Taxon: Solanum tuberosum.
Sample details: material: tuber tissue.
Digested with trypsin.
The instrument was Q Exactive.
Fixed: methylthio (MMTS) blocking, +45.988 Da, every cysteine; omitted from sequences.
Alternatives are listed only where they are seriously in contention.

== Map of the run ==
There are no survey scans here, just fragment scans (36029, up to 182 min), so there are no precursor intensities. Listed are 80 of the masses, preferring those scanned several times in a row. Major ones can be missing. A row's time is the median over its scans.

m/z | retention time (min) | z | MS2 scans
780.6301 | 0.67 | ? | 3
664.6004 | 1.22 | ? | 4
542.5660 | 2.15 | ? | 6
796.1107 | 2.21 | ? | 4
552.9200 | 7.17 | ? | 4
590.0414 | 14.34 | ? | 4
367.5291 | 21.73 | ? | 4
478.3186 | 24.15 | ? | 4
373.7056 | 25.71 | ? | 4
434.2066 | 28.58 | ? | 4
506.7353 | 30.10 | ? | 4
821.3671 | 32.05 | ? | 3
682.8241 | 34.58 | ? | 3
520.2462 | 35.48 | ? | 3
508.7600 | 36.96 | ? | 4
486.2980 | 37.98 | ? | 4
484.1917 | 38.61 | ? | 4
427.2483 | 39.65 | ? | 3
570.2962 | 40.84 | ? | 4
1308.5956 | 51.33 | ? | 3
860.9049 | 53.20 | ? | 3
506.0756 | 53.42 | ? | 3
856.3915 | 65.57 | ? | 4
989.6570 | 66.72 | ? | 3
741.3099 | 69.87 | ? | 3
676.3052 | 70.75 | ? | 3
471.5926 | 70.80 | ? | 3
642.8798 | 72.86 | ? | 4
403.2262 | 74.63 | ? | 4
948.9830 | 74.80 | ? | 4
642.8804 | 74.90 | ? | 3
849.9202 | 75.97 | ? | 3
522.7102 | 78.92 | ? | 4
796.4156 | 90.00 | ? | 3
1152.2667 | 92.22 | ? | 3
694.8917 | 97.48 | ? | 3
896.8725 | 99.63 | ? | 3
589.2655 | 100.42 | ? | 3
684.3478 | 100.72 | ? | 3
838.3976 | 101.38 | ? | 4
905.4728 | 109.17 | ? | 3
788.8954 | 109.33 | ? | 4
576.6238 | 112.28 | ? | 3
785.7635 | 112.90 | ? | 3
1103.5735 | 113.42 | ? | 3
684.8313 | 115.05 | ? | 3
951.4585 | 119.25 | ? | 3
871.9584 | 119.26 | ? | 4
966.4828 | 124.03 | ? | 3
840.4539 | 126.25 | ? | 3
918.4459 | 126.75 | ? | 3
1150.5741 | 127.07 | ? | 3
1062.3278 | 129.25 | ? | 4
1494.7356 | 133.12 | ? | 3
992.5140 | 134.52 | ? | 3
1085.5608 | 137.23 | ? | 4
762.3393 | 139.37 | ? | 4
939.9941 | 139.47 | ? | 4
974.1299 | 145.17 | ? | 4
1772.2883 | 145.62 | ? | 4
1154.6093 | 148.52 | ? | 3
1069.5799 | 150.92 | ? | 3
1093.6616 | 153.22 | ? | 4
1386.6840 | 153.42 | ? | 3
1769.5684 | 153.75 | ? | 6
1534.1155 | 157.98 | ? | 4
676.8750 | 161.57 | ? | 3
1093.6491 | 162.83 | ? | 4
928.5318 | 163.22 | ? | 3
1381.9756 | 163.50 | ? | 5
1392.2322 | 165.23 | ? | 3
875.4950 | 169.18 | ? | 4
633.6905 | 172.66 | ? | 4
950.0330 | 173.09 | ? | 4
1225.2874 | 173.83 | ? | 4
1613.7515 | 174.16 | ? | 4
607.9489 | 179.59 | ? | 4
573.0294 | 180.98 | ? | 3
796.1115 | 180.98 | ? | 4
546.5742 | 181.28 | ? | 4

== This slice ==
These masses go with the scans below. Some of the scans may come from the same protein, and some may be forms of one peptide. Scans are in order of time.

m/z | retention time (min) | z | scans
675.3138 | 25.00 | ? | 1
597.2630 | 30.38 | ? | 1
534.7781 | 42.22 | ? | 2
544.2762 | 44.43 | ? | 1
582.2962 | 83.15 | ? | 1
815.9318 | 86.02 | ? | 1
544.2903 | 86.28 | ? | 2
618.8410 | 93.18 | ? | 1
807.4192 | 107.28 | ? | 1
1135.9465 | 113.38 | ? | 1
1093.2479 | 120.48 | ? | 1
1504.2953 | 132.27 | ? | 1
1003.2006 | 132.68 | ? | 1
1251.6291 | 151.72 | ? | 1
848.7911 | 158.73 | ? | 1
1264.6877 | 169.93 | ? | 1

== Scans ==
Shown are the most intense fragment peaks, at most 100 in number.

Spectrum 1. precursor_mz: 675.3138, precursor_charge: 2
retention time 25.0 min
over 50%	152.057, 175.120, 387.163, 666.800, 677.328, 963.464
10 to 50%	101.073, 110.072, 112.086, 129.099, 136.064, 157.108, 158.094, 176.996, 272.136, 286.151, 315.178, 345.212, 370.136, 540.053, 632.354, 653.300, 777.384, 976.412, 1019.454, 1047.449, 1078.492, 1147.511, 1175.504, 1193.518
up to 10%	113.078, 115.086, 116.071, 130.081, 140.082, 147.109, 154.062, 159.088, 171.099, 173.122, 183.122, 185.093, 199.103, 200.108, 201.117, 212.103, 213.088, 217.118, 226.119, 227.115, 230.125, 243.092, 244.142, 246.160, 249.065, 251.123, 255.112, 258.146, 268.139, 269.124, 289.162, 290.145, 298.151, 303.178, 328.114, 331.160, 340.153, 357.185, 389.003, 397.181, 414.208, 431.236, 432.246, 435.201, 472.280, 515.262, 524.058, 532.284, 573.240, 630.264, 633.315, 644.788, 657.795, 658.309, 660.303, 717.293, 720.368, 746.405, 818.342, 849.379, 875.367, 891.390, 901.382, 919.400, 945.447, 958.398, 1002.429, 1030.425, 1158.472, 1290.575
Interpretation: RDDWGSTTGAQR
Assignment confidence: 0.99
Fragment ions:
imm. R-NH3 112.086
y1-H2O 157.108
y1-NH3 158.094
y1 175.120
a2 244.142
b2-NH3 255.112
b2 272.136
y2-NH3 286.151
y2 303.178
int. TTGA 331.160
y3-NH3 357.185
b3-NH3 370.136
b3 387.163
y4-NH3 414.208
y4 431.236
y5-NH3 515.262
y5 532.284
b4 573.240
b5 630.264
p-NH3(2+) 666.800
b6 717.293
y7 720.368
y8 777.384
b7 818.342
a8 891.390
b8-H2O 901.382
b8 919.400
y9-H2O 945.447
b9-H2O 958.398
y9 963.464
b9 976.412
a10 1019.454
b10-NH3 1030.425
b10 1047.449
y10 1078.492
a11 1147.511
b11-NH3 1158.472
b11 1175.504
y11 1193.518

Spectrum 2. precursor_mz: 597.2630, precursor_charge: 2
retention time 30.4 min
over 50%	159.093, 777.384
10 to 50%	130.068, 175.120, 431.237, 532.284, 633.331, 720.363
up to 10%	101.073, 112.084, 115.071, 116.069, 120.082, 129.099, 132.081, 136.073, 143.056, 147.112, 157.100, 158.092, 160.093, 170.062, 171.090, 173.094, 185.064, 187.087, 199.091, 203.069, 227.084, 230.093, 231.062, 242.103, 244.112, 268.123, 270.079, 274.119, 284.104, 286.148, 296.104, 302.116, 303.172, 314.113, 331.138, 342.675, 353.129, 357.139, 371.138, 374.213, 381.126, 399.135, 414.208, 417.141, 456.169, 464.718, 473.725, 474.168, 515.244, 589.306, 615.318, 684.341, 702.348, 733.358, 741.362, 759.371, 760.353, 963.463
Against scan 1, this peptide measures about 156.10 Da lighter. Recurring here: scan 1's y1, y4, y5, y7, y8 and y9. Moved by the same mass: scan 1's b3 to 231.062 (b2 here), b4 to 417.141 (b3 here).
Interpretation: DDWGSTTGAQR
Assignment confidence: 0.99
Fragment ions:
y1-NH3 158.092
imm. W 159.093
y1 175.120
a2 203.069
b2 231.062
y2-NH3 286.148
int. WGS 331.138
y3 374.213
y4-NH3 414.208
b3 417.141
y4 431.237
y9-NH3(2+) 473.725
y5 532.284
y6-H2O 615.318
y6 633.331
y7-H2O 702.348
y7 720.363
y8-H2O 759.371
y8-NH3 760.353
y8 777.384
y9 963.463

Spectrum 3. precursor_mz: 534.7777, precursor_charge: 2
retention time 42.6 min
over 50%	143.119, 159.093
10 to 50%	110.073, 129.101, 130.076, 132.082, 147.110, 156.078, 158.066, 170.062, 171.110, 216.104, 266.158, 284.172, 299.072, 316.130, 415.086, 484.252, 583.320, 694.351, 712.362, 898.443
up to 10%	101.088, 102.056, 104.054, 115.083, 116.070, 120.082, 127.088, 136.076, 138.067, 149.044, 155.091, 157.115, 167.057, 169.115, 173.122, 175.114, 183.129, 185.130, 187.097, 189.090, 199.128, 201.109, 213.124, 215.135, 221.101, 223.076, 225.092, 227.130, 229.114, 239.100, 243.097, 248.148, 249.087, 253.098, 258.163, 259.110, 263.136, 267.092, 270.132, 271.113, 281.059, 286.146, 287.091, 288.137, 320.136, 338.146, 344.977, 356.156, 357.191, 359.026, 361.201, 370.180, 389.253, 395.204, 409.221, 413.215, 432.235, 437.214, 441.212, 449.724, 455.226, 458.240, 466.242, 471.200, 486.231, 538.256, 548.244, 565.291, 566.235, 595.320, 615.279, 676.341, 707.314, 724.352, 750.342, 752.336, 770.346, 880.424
Interpretation: AVWEVAEHK
Assignment confidence: 0.99
Fragment ions:
imm. E 102.056
imm. H 110.073
y1-H2O 129.101
a2 143.119
imm. W 159.093
y2 284.172
int. WE-CO 288.137
int. WE 316.130
int. AEH-H2O 320.136
int. AEH 338.146
b3 357.191
y3-H2O 395.204
y3 413.215
int. VAEH 437.214
y7-NH3(2+) 441.212
y7(2+) 449.724
a4 458.240
y4-H2O 466.242
y4 484.252
b4 486.231
y5 583.320
y6-H2O 694.351
y6 712.362
y7-H2O 880.424
y7 898.443

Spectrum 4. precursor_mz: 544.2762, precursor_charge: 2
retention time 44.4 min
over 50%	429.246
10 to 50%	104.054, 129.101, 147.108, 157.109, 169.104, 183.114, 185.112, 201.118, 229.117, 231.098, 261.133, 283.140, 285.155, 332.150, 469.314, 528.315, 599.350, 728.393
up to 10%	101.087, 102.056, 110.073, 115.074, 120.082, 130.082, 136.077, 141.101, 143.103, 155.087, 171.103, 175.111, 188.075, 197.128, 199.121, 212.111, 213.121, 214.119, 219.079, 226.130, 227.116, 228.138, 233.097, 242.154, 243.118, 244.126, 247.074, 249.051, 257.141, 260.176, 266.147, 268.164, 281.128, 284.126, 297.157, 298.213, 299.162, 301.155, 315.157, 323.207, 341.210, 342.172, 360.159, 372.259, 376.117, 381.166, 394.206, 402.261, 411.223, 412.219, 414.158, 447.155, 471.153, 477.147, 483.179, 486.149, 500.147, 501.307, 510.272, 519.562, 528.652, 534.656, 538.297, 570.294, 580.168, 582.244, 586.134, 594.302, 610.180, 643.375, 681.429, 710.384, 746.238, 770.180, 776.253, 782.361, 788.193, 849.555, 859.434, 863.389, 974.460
Interpretation: LDMEAVPANK
Assignment confidence: 0.99
Fragment ions:
imm. E 102.056
imm. M 104.054
y1-H2O 129.101
b2 229.117
y2-NH3 244.126
int. AVP 268.164
int. PAN 283.140
b3 360.159
int. DME 376.117
y4-NH3 412.219
y4 429.246
int. DMEA 447.155
y5 528.315
y6 599.350
y7-H2O 710.384
y7 728.393
y8 859.434
y9 974.460

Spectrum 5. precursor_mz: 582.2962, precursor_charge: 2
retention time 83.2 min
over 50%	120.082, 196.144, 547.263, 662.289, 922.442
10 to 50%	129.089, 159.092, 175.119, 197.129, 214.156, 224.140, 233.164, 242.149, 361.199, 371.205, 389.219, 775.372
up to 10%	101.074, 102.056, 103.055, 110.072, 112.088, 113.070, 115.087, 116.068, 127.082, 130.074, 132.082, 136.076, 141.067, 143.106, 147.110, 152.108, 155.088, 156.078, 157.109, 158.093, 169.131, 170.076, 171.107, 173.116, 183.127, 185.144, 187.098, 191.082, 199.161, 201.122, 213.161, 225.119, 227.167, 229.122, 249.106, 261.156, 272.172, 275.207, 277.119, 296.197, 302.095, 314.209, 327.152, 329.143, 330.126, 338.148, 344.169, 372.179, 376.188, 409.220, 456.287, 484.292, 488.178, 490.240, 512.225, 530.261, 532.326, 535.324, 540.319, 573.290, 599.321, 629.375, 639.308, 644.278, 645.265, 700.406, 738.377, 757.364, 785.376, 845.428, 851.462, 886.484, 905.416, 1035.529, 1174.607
Interpretation: QLFIDGEWR
Assignment confidence: 0.99
Fragment ions:
imm. E 102.056
imm. R-NH3 112.088
imm. F 120.082
y1-H2O 157.109
y1-NH3 158.093
imm. W 159.092
y1 175.119
a2 214.156
b2-H2O 224.140
b2 242.149
y2-NH3 344.169
y2 361.199
b3-H2O 371.205
int. FID 376.188
b3 389.219
b4-H2O 484.292
int. DGEW 488.178
y3 490.240
y4 547.263
p-H2O(2+) 573.290
b5-H2O 599.321
y5-H2O 644.278
y5-NH3 645.265
y5 662.289
y6-H2O 757.364
y6 775.372
b7-H2O 785.376
y7-NH3 905.416
y7 922.442
y8 1035.529
Likely co-fragmented peptide: LSLLVTEAYR (2+), giving b2 201.122, b3 314.209, y3 409.220, y5 639.308, y6 738.377, y7 851.462

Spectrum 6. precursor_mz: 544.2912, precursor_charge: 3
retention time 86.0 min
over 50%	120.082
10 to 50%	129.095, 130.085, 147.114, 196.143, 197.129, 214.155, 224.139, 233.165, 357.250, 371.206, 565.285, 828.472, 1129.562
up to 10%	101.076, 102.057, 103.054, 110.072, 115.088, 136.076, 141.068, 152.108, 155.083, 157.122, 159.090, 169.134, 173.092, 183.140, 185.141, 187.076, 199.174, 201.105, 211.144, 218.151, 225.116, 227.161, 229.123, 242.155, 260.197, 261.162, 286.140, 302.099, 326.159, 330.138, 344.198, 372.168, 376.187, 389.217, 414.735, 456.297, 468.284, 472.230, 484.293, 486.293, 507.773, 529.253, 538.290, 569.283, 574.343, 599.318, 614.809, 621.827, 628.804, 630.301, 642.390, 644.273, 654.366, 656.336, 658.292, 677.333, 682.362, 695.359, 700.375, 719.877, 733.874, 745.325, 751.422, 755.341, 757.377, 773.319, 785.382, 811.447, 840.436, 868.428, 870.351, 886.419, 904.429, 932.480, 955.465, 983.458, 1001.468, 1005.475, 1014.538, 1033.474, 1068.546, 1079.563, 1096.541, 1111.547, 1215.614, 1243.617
Compared with scan 5, the neutral mass is about 467.27 Da heavier. The peaks in common include scan 5's b3. Moved by the same mass: scan 5's y1 to 642.390 (y5 here), y2 to 828.472 (y6 here), y4 to 1014.538 (y8 here), y5 to 1129.562 (y9 here).
Interpretation: QLFIDGEWREPLK
Assignment confidence: 0.99
Fragment ions:
imm. E 102.057
imm. F 120.082
y1-NH3 130.085
y1 147.114
imm. W 159.090
int. PL 211.144
a2 214.155
b2-H2O 224.139
int. LF-CO 233.165
y2 260.197
int. LF 261.162
int. IDG 286.140
int. DGE 302.099
y3 357.250
b3-H2O 371.206
int. FID 376.187
b3 389.217
y4-H2O 468.284
int. EWR 472.230
b4-H2O 484.293
y4 486.293
y8(2+) 507.773
int. GEWR 529.253
p-H2O(3+) 538.290
y9(2+) 565.285
int. WREP 569.283
b5-H2O 599.318
y10(2+) 621.827
b10-H2O(2+) 628.804
y5 642.390
b6-H2O 656.336
b11-H2O(2+) 677.333
y11(2+) 695.359
b12-H2O(2+) 733.874
b7-H2O 785.382
y6-NH3 811.447
y6 828.472
y8 1014.538
y9-H2O 1111.547
y9 1129.562

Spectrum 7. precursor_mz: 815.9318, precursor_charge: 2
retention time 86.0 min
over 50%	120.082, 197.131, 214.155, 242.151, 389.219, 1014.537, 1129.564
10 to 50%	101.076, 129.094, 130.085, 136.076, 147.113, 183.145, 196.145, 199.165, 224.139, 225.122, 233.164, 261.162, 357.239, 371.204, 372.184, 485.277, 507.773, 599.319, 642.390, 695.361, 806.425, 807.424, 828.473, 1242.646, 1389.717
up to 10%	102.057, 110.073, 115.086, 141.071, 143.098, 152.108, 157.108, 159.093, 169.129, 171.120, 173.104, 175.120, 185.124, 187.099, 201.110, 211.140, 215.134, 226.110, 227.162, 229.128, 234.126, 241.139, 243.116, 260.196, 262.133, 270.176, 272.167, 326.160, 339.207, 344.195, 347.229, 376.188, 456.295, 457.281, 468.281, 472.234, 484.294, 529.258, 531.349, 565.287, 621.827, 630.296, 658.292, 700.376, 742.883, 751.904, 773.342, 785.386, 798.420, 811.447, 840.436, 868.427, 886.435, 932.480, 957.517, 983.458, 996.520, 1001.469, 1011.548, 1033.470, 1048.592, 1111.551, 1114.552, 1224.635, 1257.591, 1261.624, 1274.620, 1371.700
Same neutral mass as scan 6, in a different charge state and at about the same time. Recurring here: scan 6's y5, y6, y8, y8(2+), y9, y9(2+), y10(2+) and y11(2+).
Interpretation: QLFIDGEWREPLK
Assignment confidence: 0.99
Fragment ions:
imm. F 120.082
y1-NH3 130.085
y1 147.113
imm. W 159.093
a2 214.155
b2-H2O 224.139
b2-NH3 225.122
int. LF-CO 233.164
b2 242.151
y2 260.196
int. LF 261.162
b3-H2O 371.204
int. FID 376.188
b3 389.219
y4-H2O 468.281
int. EWR 472.234
b4-H2O 484.294
b4-NH3 485.277
y8(2+) 507.773
y9(2+) 565.287
b5-H2O 599.319
y10(2+) 621.827
y5 642.390
y11(2+) 695.361
b12(2+) 742.883
y12(2+) 751.904
b7-H2O 785.386
p-NH3(2+) 807.424
y6-NH3 811.447
y6 828.473
y7 957.517
y8-H2O 996.520
y8 1014.537
y9-H2O 1111.551
y9 1129.564
y10-H2O 1224.635
y10 1242.646
b10-NH3 1257.591
b10 1274.620
y11-H2O 1371.700
y11 1389.717

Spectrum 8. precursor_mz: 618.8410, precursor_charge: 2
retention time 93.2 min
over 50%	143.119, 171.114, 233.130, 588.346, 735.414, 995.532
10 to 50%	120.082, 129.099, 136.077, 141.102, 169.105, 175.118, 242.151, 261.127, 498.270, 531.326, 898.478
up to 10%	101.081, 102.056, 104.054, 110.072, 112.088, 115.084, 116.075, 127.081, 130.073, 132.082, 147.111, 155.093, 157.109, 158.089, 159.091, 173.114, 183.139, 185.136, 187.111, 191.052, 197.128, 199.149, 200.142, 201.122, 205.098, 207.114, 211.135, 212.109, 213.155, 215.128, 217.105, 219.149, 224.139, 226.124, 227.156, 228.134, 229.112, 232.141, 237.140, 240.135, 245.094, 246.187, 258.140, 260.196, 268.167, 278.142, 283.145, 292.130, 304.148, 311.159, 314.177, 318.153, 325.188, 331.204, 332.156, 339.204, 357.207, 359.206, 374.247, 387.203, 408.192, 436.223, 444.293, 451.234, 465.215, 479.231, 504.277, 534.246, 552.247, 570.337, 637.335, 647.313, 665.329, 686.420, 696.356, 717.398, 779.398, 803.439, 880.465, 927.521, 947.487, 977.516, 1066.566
Interpretation: GLAPYFGSIVGR
Assignment confidence: 0.99
Fragment ions:
imm. R-NH3 112.088
imm. F 120.082
imm. Y 136.077
a2 143.119
y1-H2O 157.109
b2 171.114
y1 175.118
int. SI 201.122
int. FG 205.098
b3-H2O 224.139
y2 232.141
b3 242.151
int. FGS 292.130
b4 339.204
y7-H2O(2+) 359.206
int. PYF 408.192
y4 444.293
int. PYFG 465.215
int. APYF 479.231
y9(2+) 498.270
y5 531.326
int. PYFGS 552.247
y6-H2O 570.337
y6 588.346
int. PYFGSI 665.329
y7-H2O 717.398
y7 735.414
y8-H2O 880.465
y8 898.478
y9-H2O 977.516
y9 995.532
y10 1066.566

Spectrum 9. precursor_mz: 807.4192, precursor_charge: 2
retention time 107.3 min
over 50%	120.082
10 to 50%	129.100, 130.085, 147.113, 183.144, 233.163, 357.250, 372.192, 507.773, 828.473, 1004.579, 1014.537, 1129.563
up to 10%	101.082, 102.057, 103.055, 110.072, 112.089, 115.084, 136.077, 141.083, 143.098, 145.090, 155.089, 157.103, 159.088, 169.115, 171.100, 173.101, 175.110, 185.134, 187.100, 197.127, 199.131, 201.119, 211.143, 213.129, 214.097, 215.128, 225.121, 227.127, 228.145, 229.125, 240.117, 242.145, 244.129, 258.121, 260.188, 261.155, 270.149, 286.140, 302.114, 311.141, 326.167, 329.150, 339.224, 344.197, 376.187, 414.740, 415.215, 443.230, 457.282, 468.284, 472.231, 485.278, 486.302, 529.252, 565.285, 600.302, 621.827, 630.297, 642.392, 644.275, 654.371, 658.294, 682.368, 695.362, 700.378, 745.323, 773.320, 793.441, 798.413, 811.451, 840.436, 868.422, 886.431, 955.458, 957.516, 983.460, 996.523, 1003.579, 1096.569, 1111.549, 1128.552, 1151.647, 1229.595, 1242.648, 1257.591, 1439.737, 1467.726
Against scan 7, this peptide measures about 17.03 Da lighter. Recurring here: scan 7's y7, y8, y8(2+), y9, y9(2+), y10, y10(2+) and y11(2+). Moved by the same mass: scan 7's b2 to 225.121, b3 to 372.192, b10 to 1257.591.
Interpretation: [Gln->pyro-Glu]-QLFIDGEWREPLK
Assignment confidence: 0.99
Fragment ions:
imm. F 120.082
y1-NH3 130.085
y1 147.113
a2 197.127
int. PL 211.143
b2 225.121
int. IDG 286.140
a3 344.197
y3 357.250
b3 372.192
int. FID 376.187
y6(2+) 414.740
a4 457.282
y4-H2O 468.284
int. EWR 472.231
b4 485.278
y8(2+) 507.773
int. GEWR 529.252
y9(2+) 565.285
b5 600.302
y10(2+) 621.827
y5 642.392
y11(2+) 695.362
p-H2O(2+) 798.413
y6-NH3 811.451
y6 828.473
y7 957.516
y8-H2O 996.523
y8 1014.537
y9-H2O 1111.549
b9 1128.552
y9 1129.563
a10 1229.595
y10 1242.648
b10 1257.591
a12 1439.737
b12 1467.726

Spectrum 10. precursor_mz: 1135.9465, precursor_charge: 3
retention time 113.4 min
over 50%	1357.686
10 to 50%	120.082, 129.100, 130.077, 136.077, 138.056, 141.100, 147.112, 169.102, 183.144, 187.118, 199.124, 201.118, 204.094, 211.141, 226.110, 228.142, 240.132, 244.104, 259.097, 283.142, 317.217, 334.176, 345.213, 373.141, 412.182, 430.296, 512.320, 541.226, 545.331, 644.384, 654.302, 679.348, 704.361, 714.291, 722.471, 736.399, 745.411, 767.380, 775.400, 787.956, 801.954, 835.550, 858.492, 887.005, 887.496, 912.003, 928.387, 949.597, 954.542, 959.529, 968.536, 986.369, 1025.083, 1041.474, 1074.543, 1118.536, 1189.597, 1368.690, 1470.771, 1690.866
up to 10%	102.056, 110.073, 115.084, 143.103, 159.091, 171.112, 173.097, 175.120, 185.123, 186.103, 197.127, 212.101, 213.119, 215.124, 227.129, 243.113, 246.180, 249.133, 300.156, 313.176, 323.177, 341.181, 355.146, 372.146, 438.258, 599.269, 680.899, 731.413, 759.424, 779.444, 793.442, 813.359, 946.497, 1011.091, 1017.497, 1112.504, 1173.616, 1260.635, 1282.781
Interpretation: KNRLPIINPANEEIIGYIPAATEEDVDIAVK
Assignment confidence: 0.99
Fragment ions:
imm. E 102.056
imm. Y 136.077
y1 147.112
int. IG 171.112
y2 246.180
int. NPA 283.142
int. DIA 300.156
y3 317.217
int. IGY 334.176
int. PAAT 341.181
int. PANE 412.182
y4 430.296
int. PANEE 541.226
y5 545.331
int. PAATEE 599.269
y13(2+) 679.348
b12(2+) 680.899
b6 722.471
b13-H2O(2+) 736.399
b13(2+) 745.411
y7 759.424
b14-NH3(2+) 793.442
b14(2+) 801.954
b7 835.550
b15(2+) 858.492
b16(2+) 887.005
b8 949.597
b17-H2O(2+) 959.529
b17(2+) 968.536
y9 1017.497
b18(2+) 1025.083
y11 1189.597
y12 1260.635
y13 1357.686
y14 1470.771
y16 1690.866

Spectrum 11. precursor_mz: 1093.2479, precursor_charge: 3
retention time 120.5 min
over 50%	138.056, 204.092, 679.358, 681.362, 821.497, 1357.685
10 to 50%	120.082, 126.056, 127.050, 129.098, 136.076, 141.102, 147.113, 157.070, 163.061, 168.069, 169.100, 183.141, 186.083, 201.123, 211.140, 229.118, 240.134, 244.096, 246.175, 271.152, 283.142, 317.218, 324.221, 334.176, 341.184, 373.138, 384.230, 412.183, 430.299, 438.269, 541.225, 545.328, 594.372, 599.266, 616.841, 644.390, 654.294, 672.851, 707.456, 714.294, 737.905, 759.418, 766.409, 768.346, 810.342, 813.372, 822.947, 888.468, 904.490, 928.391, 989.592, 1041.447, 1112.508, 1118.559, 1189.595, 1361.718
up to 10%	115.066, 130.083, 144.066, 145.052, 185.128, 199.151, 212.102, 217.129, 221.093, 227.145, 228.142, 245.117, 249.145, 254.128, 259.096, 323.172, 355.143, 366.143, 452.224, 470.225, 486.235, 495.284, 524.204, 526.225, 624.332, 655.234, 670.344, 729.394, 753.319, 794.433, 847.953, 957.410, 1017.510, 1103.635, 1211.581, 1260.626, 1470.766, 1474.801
Against scan 10, the neutral mass is about 128.10 Da lighter. Recurring here: scan 10's y4, y5, y7, y9, y11, y12, y13 and y14. Moved by the same mass, divided by the ion's charge: scan 10's b6 to 594.372 (b5 here), b7 to 707.456 (b6 here), b8 to 821.497 (b7 here), b12(2+) to 616.841 (b11(2+) here), b13(2+) to 681.362 (b12(2+) here).
Interpretation: NRLPIINPANEEIIGYIPAATEEDVDIAVK
Assignment confidence: 0.99
Fragment ions:
imm. Y 136.076
y1 147.113
int. IA 185.128
int. DI-CO 201.123
int. NP 212.102
int. GY 221.093
int. DI 229.118
int. PAA 240.134
b2-NH3 254.128
b2 271.152
int. NPA 283.142
y3 317.218
int. IGY 334.176
int. PAAT 341.184
int. NEE 373.138
int. PANE 412.183
y4 430.299
int. PIIN 438.269
int. PAATE 470.225
int. PANEE 541.225
y5 545.328
b5 594.372
int. PAATEE 599.266
b11(2+) 616.841
y13-H2O(2+) 670.344
b12-NH3(2+) 672.851
b12(2+) 681.362
b6 707.456
b13-NH3(2+) 729.394
b13(2+) 737.905
y7 759.418
b7 821.497
y8 888.468
b16(2+) 904.490
b9 989.592
y9 1017.510
b10 1103.635
y10 1118.559
y11 1189.595
y12 1260.626
y13 1357.685
b12 1361.718
y14 1470.766
b13 1474.801

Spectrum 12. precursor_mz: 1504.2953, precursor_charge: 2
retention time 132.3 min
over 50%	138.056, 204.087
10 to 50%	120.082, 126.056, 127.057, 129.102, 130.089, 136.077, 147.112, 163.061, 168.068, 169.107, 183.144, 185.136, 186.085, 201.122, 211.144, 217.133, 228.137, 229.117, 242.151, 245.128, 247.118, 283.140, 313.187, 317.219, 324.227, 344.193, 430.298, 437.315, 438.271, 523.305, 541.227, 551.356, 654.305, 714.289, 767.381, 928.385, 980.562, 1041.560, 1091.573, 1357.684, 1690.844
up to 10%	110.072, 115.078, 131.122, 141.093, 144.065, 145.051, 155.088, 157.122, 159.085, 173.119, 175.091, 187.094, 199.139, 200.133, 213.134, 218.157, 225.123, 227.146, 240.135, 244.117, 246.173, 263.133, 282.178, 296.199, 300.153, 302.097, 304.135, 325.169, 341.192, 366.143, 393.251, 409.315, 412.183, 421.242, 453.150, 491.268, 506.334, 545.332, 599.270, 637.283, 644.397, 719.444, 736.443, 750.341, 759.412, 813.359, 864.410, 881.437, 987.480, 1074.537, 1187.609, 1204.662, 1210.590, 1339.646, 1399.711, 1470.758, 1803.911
Relative to scan 11, this peptide measures about 270.15 Da lighter. The peaks in common include scan 11's y1, y3, y4, y5, y7, y13 and y14. Shifted by that mass: that scan's b5 to 324.227 (b3 here), b6 to 437.315 (b4 here), b7 to 551.356 (b5 here), b9 to 719.444 (b7 here), b12 to 1091.573 (b10 here).
Interpretation: LPIINPANEEIIGYIPAATEEDVDIAVK
Assignment confidence: 0.99
Fragment ions:
y1-H2O 129.102
y1-NH3 130.089
imm. Y 136.077
y1 147.112
b2 211.144
int. PAA 240.135
int. IPA 282.178
int. NPA 283.140
int. DIA 300.153
y3 317.219
b3 324.227
a4 409.315
int. PANE 412.183
y4 430.298
b4 437.315
int. PIIN 438.271
int. PANEE 541.227
y5 545.332
b5 551.356
int. PAATEE 599.270
y6 644.397
int. PANEEI 654.305
b7 719.444
y7 759.412
b10-NH3 1074.537
b10 1091.573
b11-NH3 1187.609
b11 1204.662
y13 1357.684
y14 1470.758
y16 1690.844
y17 1803.911

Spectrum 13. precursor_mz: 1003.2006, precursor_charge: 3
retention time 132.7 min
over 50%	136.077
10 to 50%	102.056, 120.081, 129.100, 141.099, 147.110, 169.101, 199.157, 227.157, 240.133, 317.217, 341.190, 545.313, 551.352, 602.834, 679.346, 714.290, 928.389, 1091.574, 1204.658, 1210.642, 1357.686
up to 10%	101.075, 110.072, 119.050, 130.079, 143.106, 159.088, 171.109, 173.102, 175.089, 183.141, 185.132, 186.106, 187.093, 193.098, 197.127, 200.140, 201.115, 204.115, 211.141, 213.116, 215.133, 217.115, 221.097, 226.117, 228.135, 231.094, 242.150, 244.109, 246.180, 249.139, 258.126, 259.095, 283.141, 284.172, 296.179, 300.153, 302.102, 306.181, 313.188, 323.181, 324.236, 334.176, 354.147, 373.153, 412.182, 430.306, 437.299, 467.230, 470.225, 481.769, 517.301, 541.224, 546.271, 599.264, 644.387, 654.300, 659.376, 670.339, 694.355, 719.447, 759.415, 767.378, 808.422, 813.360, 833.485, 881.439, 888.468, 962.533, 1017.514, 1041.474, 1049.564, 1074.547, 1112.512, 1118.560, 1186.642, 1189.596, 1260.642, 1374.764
Same neutral mass as scan 12, at another charge and at about the same time. Shared peaks include scan 12's b10, b11, y1, y3, y4, y6, y7 and y13.
Interpretation: LPIINPANEEIIGYIPAATEEDVDIAVK
Assignment confidence: 0.99
Fragment ions:
imm. E 102.056
imm. Y 136.077
y1 147.110
int. IN-CO 200.140
b2 211.141
int. IN 228.135
int. PAA 240.133
y2 246.180
int. EE 259.095
int. NPA 283.141
int. DIA 300.153
y3 317.217
int. IGY 334.176
int. PANE 412.182
y4 430.306
int. PAATE 470.225
int. PANEE 541.224
b5 551.352
int. PAATEE 599.264
y6 644.387
y13-H2O(2+) 670.339
y13(2+) 679.346
b7 719.447
y7 759.415
y15-H2O(2+) 808.422
b8 833.485
y8 888.468
b9 962.533
y9 1017.514
b10-NH3 1074.547
b10 1091.574
y10 1118.560
b11-H2O 1186.642
y11 1189.596
b11 1204.658
y12 1260.642
y13 1357.686
b13 1374.764

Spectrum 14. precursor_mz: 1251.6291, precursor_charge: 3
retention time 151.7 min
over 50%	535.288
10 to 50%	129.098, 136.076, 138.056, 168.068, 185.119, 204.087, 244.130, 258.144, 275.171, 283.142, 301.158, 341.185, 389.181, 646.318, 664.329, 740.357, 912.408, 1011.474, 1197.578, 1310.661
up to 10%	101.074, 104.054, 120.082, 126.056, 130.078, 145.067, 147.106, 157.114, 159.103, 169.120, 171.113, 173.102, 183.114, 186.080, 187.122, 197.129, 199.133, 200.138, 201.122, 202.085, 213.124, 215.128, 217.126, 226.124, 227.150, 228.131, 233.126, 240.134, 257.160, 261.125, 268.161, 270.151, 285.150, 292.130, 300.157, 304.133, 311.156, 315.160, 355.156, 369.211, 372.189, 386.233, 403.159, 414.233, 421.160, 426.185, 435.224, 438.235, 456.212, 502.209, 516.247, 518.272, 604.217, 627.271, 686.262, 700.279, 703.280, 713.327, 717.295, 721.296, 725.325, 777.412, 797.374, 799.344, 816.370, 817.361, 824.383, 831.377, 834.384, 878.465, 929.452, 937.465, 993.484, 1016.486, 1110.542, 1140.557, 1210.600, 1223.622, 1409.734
Interpretation: VSNLGCTILSLSVPDKDGNLGDVVLGFDTLEPYQK
Assignment confidence: 0.90
Fragment ions:
imm. F 120.082
imm. Y 136.076
y2-H2O 257.160
y2-NH3 258.144
y2 275.171
b3-H2O 283.142
int. SNLG 372.189
int. PYQ 389.181
b4 414.233
int. LGCT 421.160
y3 438.235
y4 535.288
int. PDKDGN 627.271
y5-H2O 646.318
y5 664.329
b7 721.296
y6 777.412
b8-H2O 816.370
b8-NH3 817.361
b8 834.384
y7 878.465
b9-H2O 929.452
y8 993.484
b10-H2O 1016.486
y9 1140.557
y10 1197.578
y22(2+) 1210.600
y11 1310.661
y12 1409.734

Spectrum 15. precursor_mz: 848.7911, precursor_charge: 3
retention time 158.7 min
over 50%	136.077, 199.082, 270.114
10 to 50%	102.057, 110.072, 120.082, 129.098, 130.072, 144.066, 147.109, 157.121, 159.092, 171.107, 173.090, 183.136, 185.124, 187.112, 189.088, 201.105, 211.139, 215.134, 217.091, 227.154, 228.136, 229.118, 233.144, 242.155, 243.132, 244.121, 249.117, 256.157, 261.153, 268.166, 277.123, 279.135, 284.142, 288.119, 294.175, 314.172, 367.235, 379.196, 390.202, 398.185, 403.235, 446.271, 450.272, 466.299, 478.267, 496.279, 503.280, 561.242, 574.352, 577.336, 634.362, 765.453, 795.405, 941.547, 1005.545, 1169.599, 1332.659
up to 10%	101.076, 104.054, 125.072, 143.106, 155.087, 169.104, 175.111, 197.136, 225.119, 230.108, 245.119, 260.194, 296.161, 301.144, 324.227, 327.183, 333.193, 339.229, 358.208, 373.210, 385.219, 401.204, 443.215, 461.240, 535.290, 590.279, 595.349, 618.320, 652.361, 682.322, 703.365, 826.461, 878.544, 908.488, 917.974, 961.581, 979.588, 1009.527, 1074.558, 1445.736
Interpretation: EPLGVVGLITPWNYPLLM[Oxidation]TTWK
Assignment confidence: 0.99
Fragment ions:
imm. M 104.054
imm. Y 136.077
imm. W 159.092
y2 333.193
b4-H2O 379.196
b5-H2O 478.267
b5 496.279
y8(2+) 503.280
y4 535.290
b6-H2O 577.336
b6 595.349
b7-H2O 634.362
b7 652.361
y5 682.322
b8 765.453
y6 795.405
b9 878.544
y7 908.488
y8-CH4SO 941.547
b10-H2O 961.581
b10 979.588
y8 1005.545

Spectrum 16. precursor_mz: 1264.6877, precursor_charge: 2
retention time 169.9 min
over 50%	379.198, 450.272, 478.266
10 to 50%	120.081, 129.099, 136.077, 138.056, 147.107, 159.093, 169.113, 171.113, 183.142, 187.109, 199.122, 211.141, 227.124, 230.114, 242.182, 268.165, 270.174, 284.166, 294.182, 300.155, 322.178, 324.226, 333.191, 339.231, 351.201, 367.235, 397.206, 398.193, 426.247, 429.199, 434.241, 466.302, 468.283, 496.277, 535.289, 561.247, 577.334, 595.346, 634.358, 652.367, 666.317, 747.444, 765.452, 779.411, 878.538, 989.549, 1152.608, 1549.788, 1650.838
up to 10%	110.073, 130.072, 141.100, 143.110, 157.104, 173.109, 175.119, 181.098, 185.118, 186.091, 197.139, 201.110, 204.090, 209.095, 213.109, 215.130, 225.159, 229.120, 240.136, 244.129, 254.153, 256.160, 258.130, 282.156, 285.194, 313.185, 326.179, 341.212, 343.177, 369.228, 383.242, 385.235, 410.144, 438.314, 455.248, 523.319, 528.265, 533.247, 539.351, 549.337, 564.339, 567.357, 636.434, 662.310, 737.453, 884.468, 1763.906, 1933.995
Relative to scan 15, this peptide measures about 15.99 Da lighter. Recurring here: that scan's b5, b6, b7, b8, b9, y2 and y4. Shifted by that mass: that scan's y6 to 779.411, y8 to 989.549.
Interpretation: EPLGVVGLITPWNYPLLMTTWK
Assignment confidence: 0.99
Fragment ions:
imm. Y 136.077
imm. W 159.093
int. LG 171.113
b2-H2O 209.095
int. PLG 268.165
int. GVVG 313.185
b3-H2O 322.178
int. PLL 324.226
y2 333.191
int. PLGV 367.235
b4-H2O 379.198
b4 397.206
y3 434.241
int. PLGVV 466.302
a5 468.283
b5-H2O 478.266
b5 496.277
y4 535.289
int. PWNY 561.247
b6-H2O 577.334
b6 595.346
b7-H2O 634.358
b7 652.367
a8 737.453
b8-H2O 747.444
b8 765.452
y6 779.411
b9 878.538
y8 989.549
y9 1152.608
y12 1549.788
y13 1650.838
y14 1763.906

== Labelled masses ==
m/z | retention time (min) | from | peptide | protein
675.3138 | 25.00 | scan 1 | RDDWGSTTGAQR | Aminoaldehyde dehydrogenase 2 (M1CA90)
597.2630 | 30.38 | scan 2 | DDWGSTTGAQR | Aminoaldehyde dehydrogenase 2 (M1CA90)
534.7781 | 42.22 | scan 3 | AVWEVAEHK | Aldose 1-epimerase (A0ABQ7VIK4)
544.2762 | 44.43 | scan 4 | LDMEAVPANK | Aldose 1-epimerase (A0ABQ7VIK4)
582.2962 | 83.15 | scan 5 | QLFIDGEWR | Aminoaldehyde dehydrogenase 2 (M1CA90)
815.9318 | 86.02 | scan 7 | QLFIDGEWREPLK | Aminoaldehyde dehydrogenase 2 (M1CA90)
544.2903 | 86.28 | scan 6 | QLFIDGEWREPLK | Aminoaldehyde dehydrogenase 2 (M1CA90)
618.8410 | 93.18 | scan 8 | GLAPYFGSIVGR | Aldose 1-epimerase (A0ABQ7VIK4)
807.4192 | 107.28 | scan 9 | [Gln->pyro-Glu]-QLFIDGEWREPLK | Aminoaldehyde dehydrogenase 2 (M1CA90)
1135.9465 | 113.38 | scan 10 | KNRLPIINPANEEIIGYIPAATEEDVDIAVK | Aminoaldehyde dehydrogenase 2 (M1CA90)
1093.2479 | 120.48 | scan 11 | NRLPIINPANEEIIGYIPAATEEDVDIAVK | Aminoaldehyde dehydrogenase 2 (M1CA90)
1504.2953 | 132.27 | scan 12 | LPIINPANEEIIGYIPAATEEDVDIAVK | Aminoaldehyde dehydrogenase 2 (M1CA90)
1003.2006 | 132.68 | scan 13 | LPIINPANEEIIGYIPAATEEDVDIAVK | Aminoaldehyde dehydrogenase 2 (M1CA90)
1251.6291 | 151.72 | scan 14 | VSNLGCTILSLSVPDKDGNLGDVVLGFDTLEPYQK | Aldose 1-epimerase (A0ABQ7VIK4)
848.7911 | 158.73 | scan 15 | EPLGVVGLITPWNYPLLM[Oxidation]TTWK | Aminoaldehyde dehydrogenase 2 (M1CA90)
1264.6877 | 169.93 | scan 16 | EPLGVVGLITPWNYPLLMTTWK | Aminoaldehyde dehydrogenase 2 (M1CA90)

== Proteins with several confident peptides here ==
- Scans 1, 2, 5, 6, 7, 9, 10, 11, 12, 13, 15 and 16: 8 peptides of Aminoaldehyde dehydrogenase 2 (LOC102581509, M1CA90). These scans cover residues 12-55, 63-74 and 150-171 of its 505 residues.
- Scans 3, 4, 8 and 14: 4 peptides of Aldose 1-epimerase (KY290_020010, A0ABQ7VIK4). These scans cover residues 18-64, 102-110 and 150-159 of its 335 residues.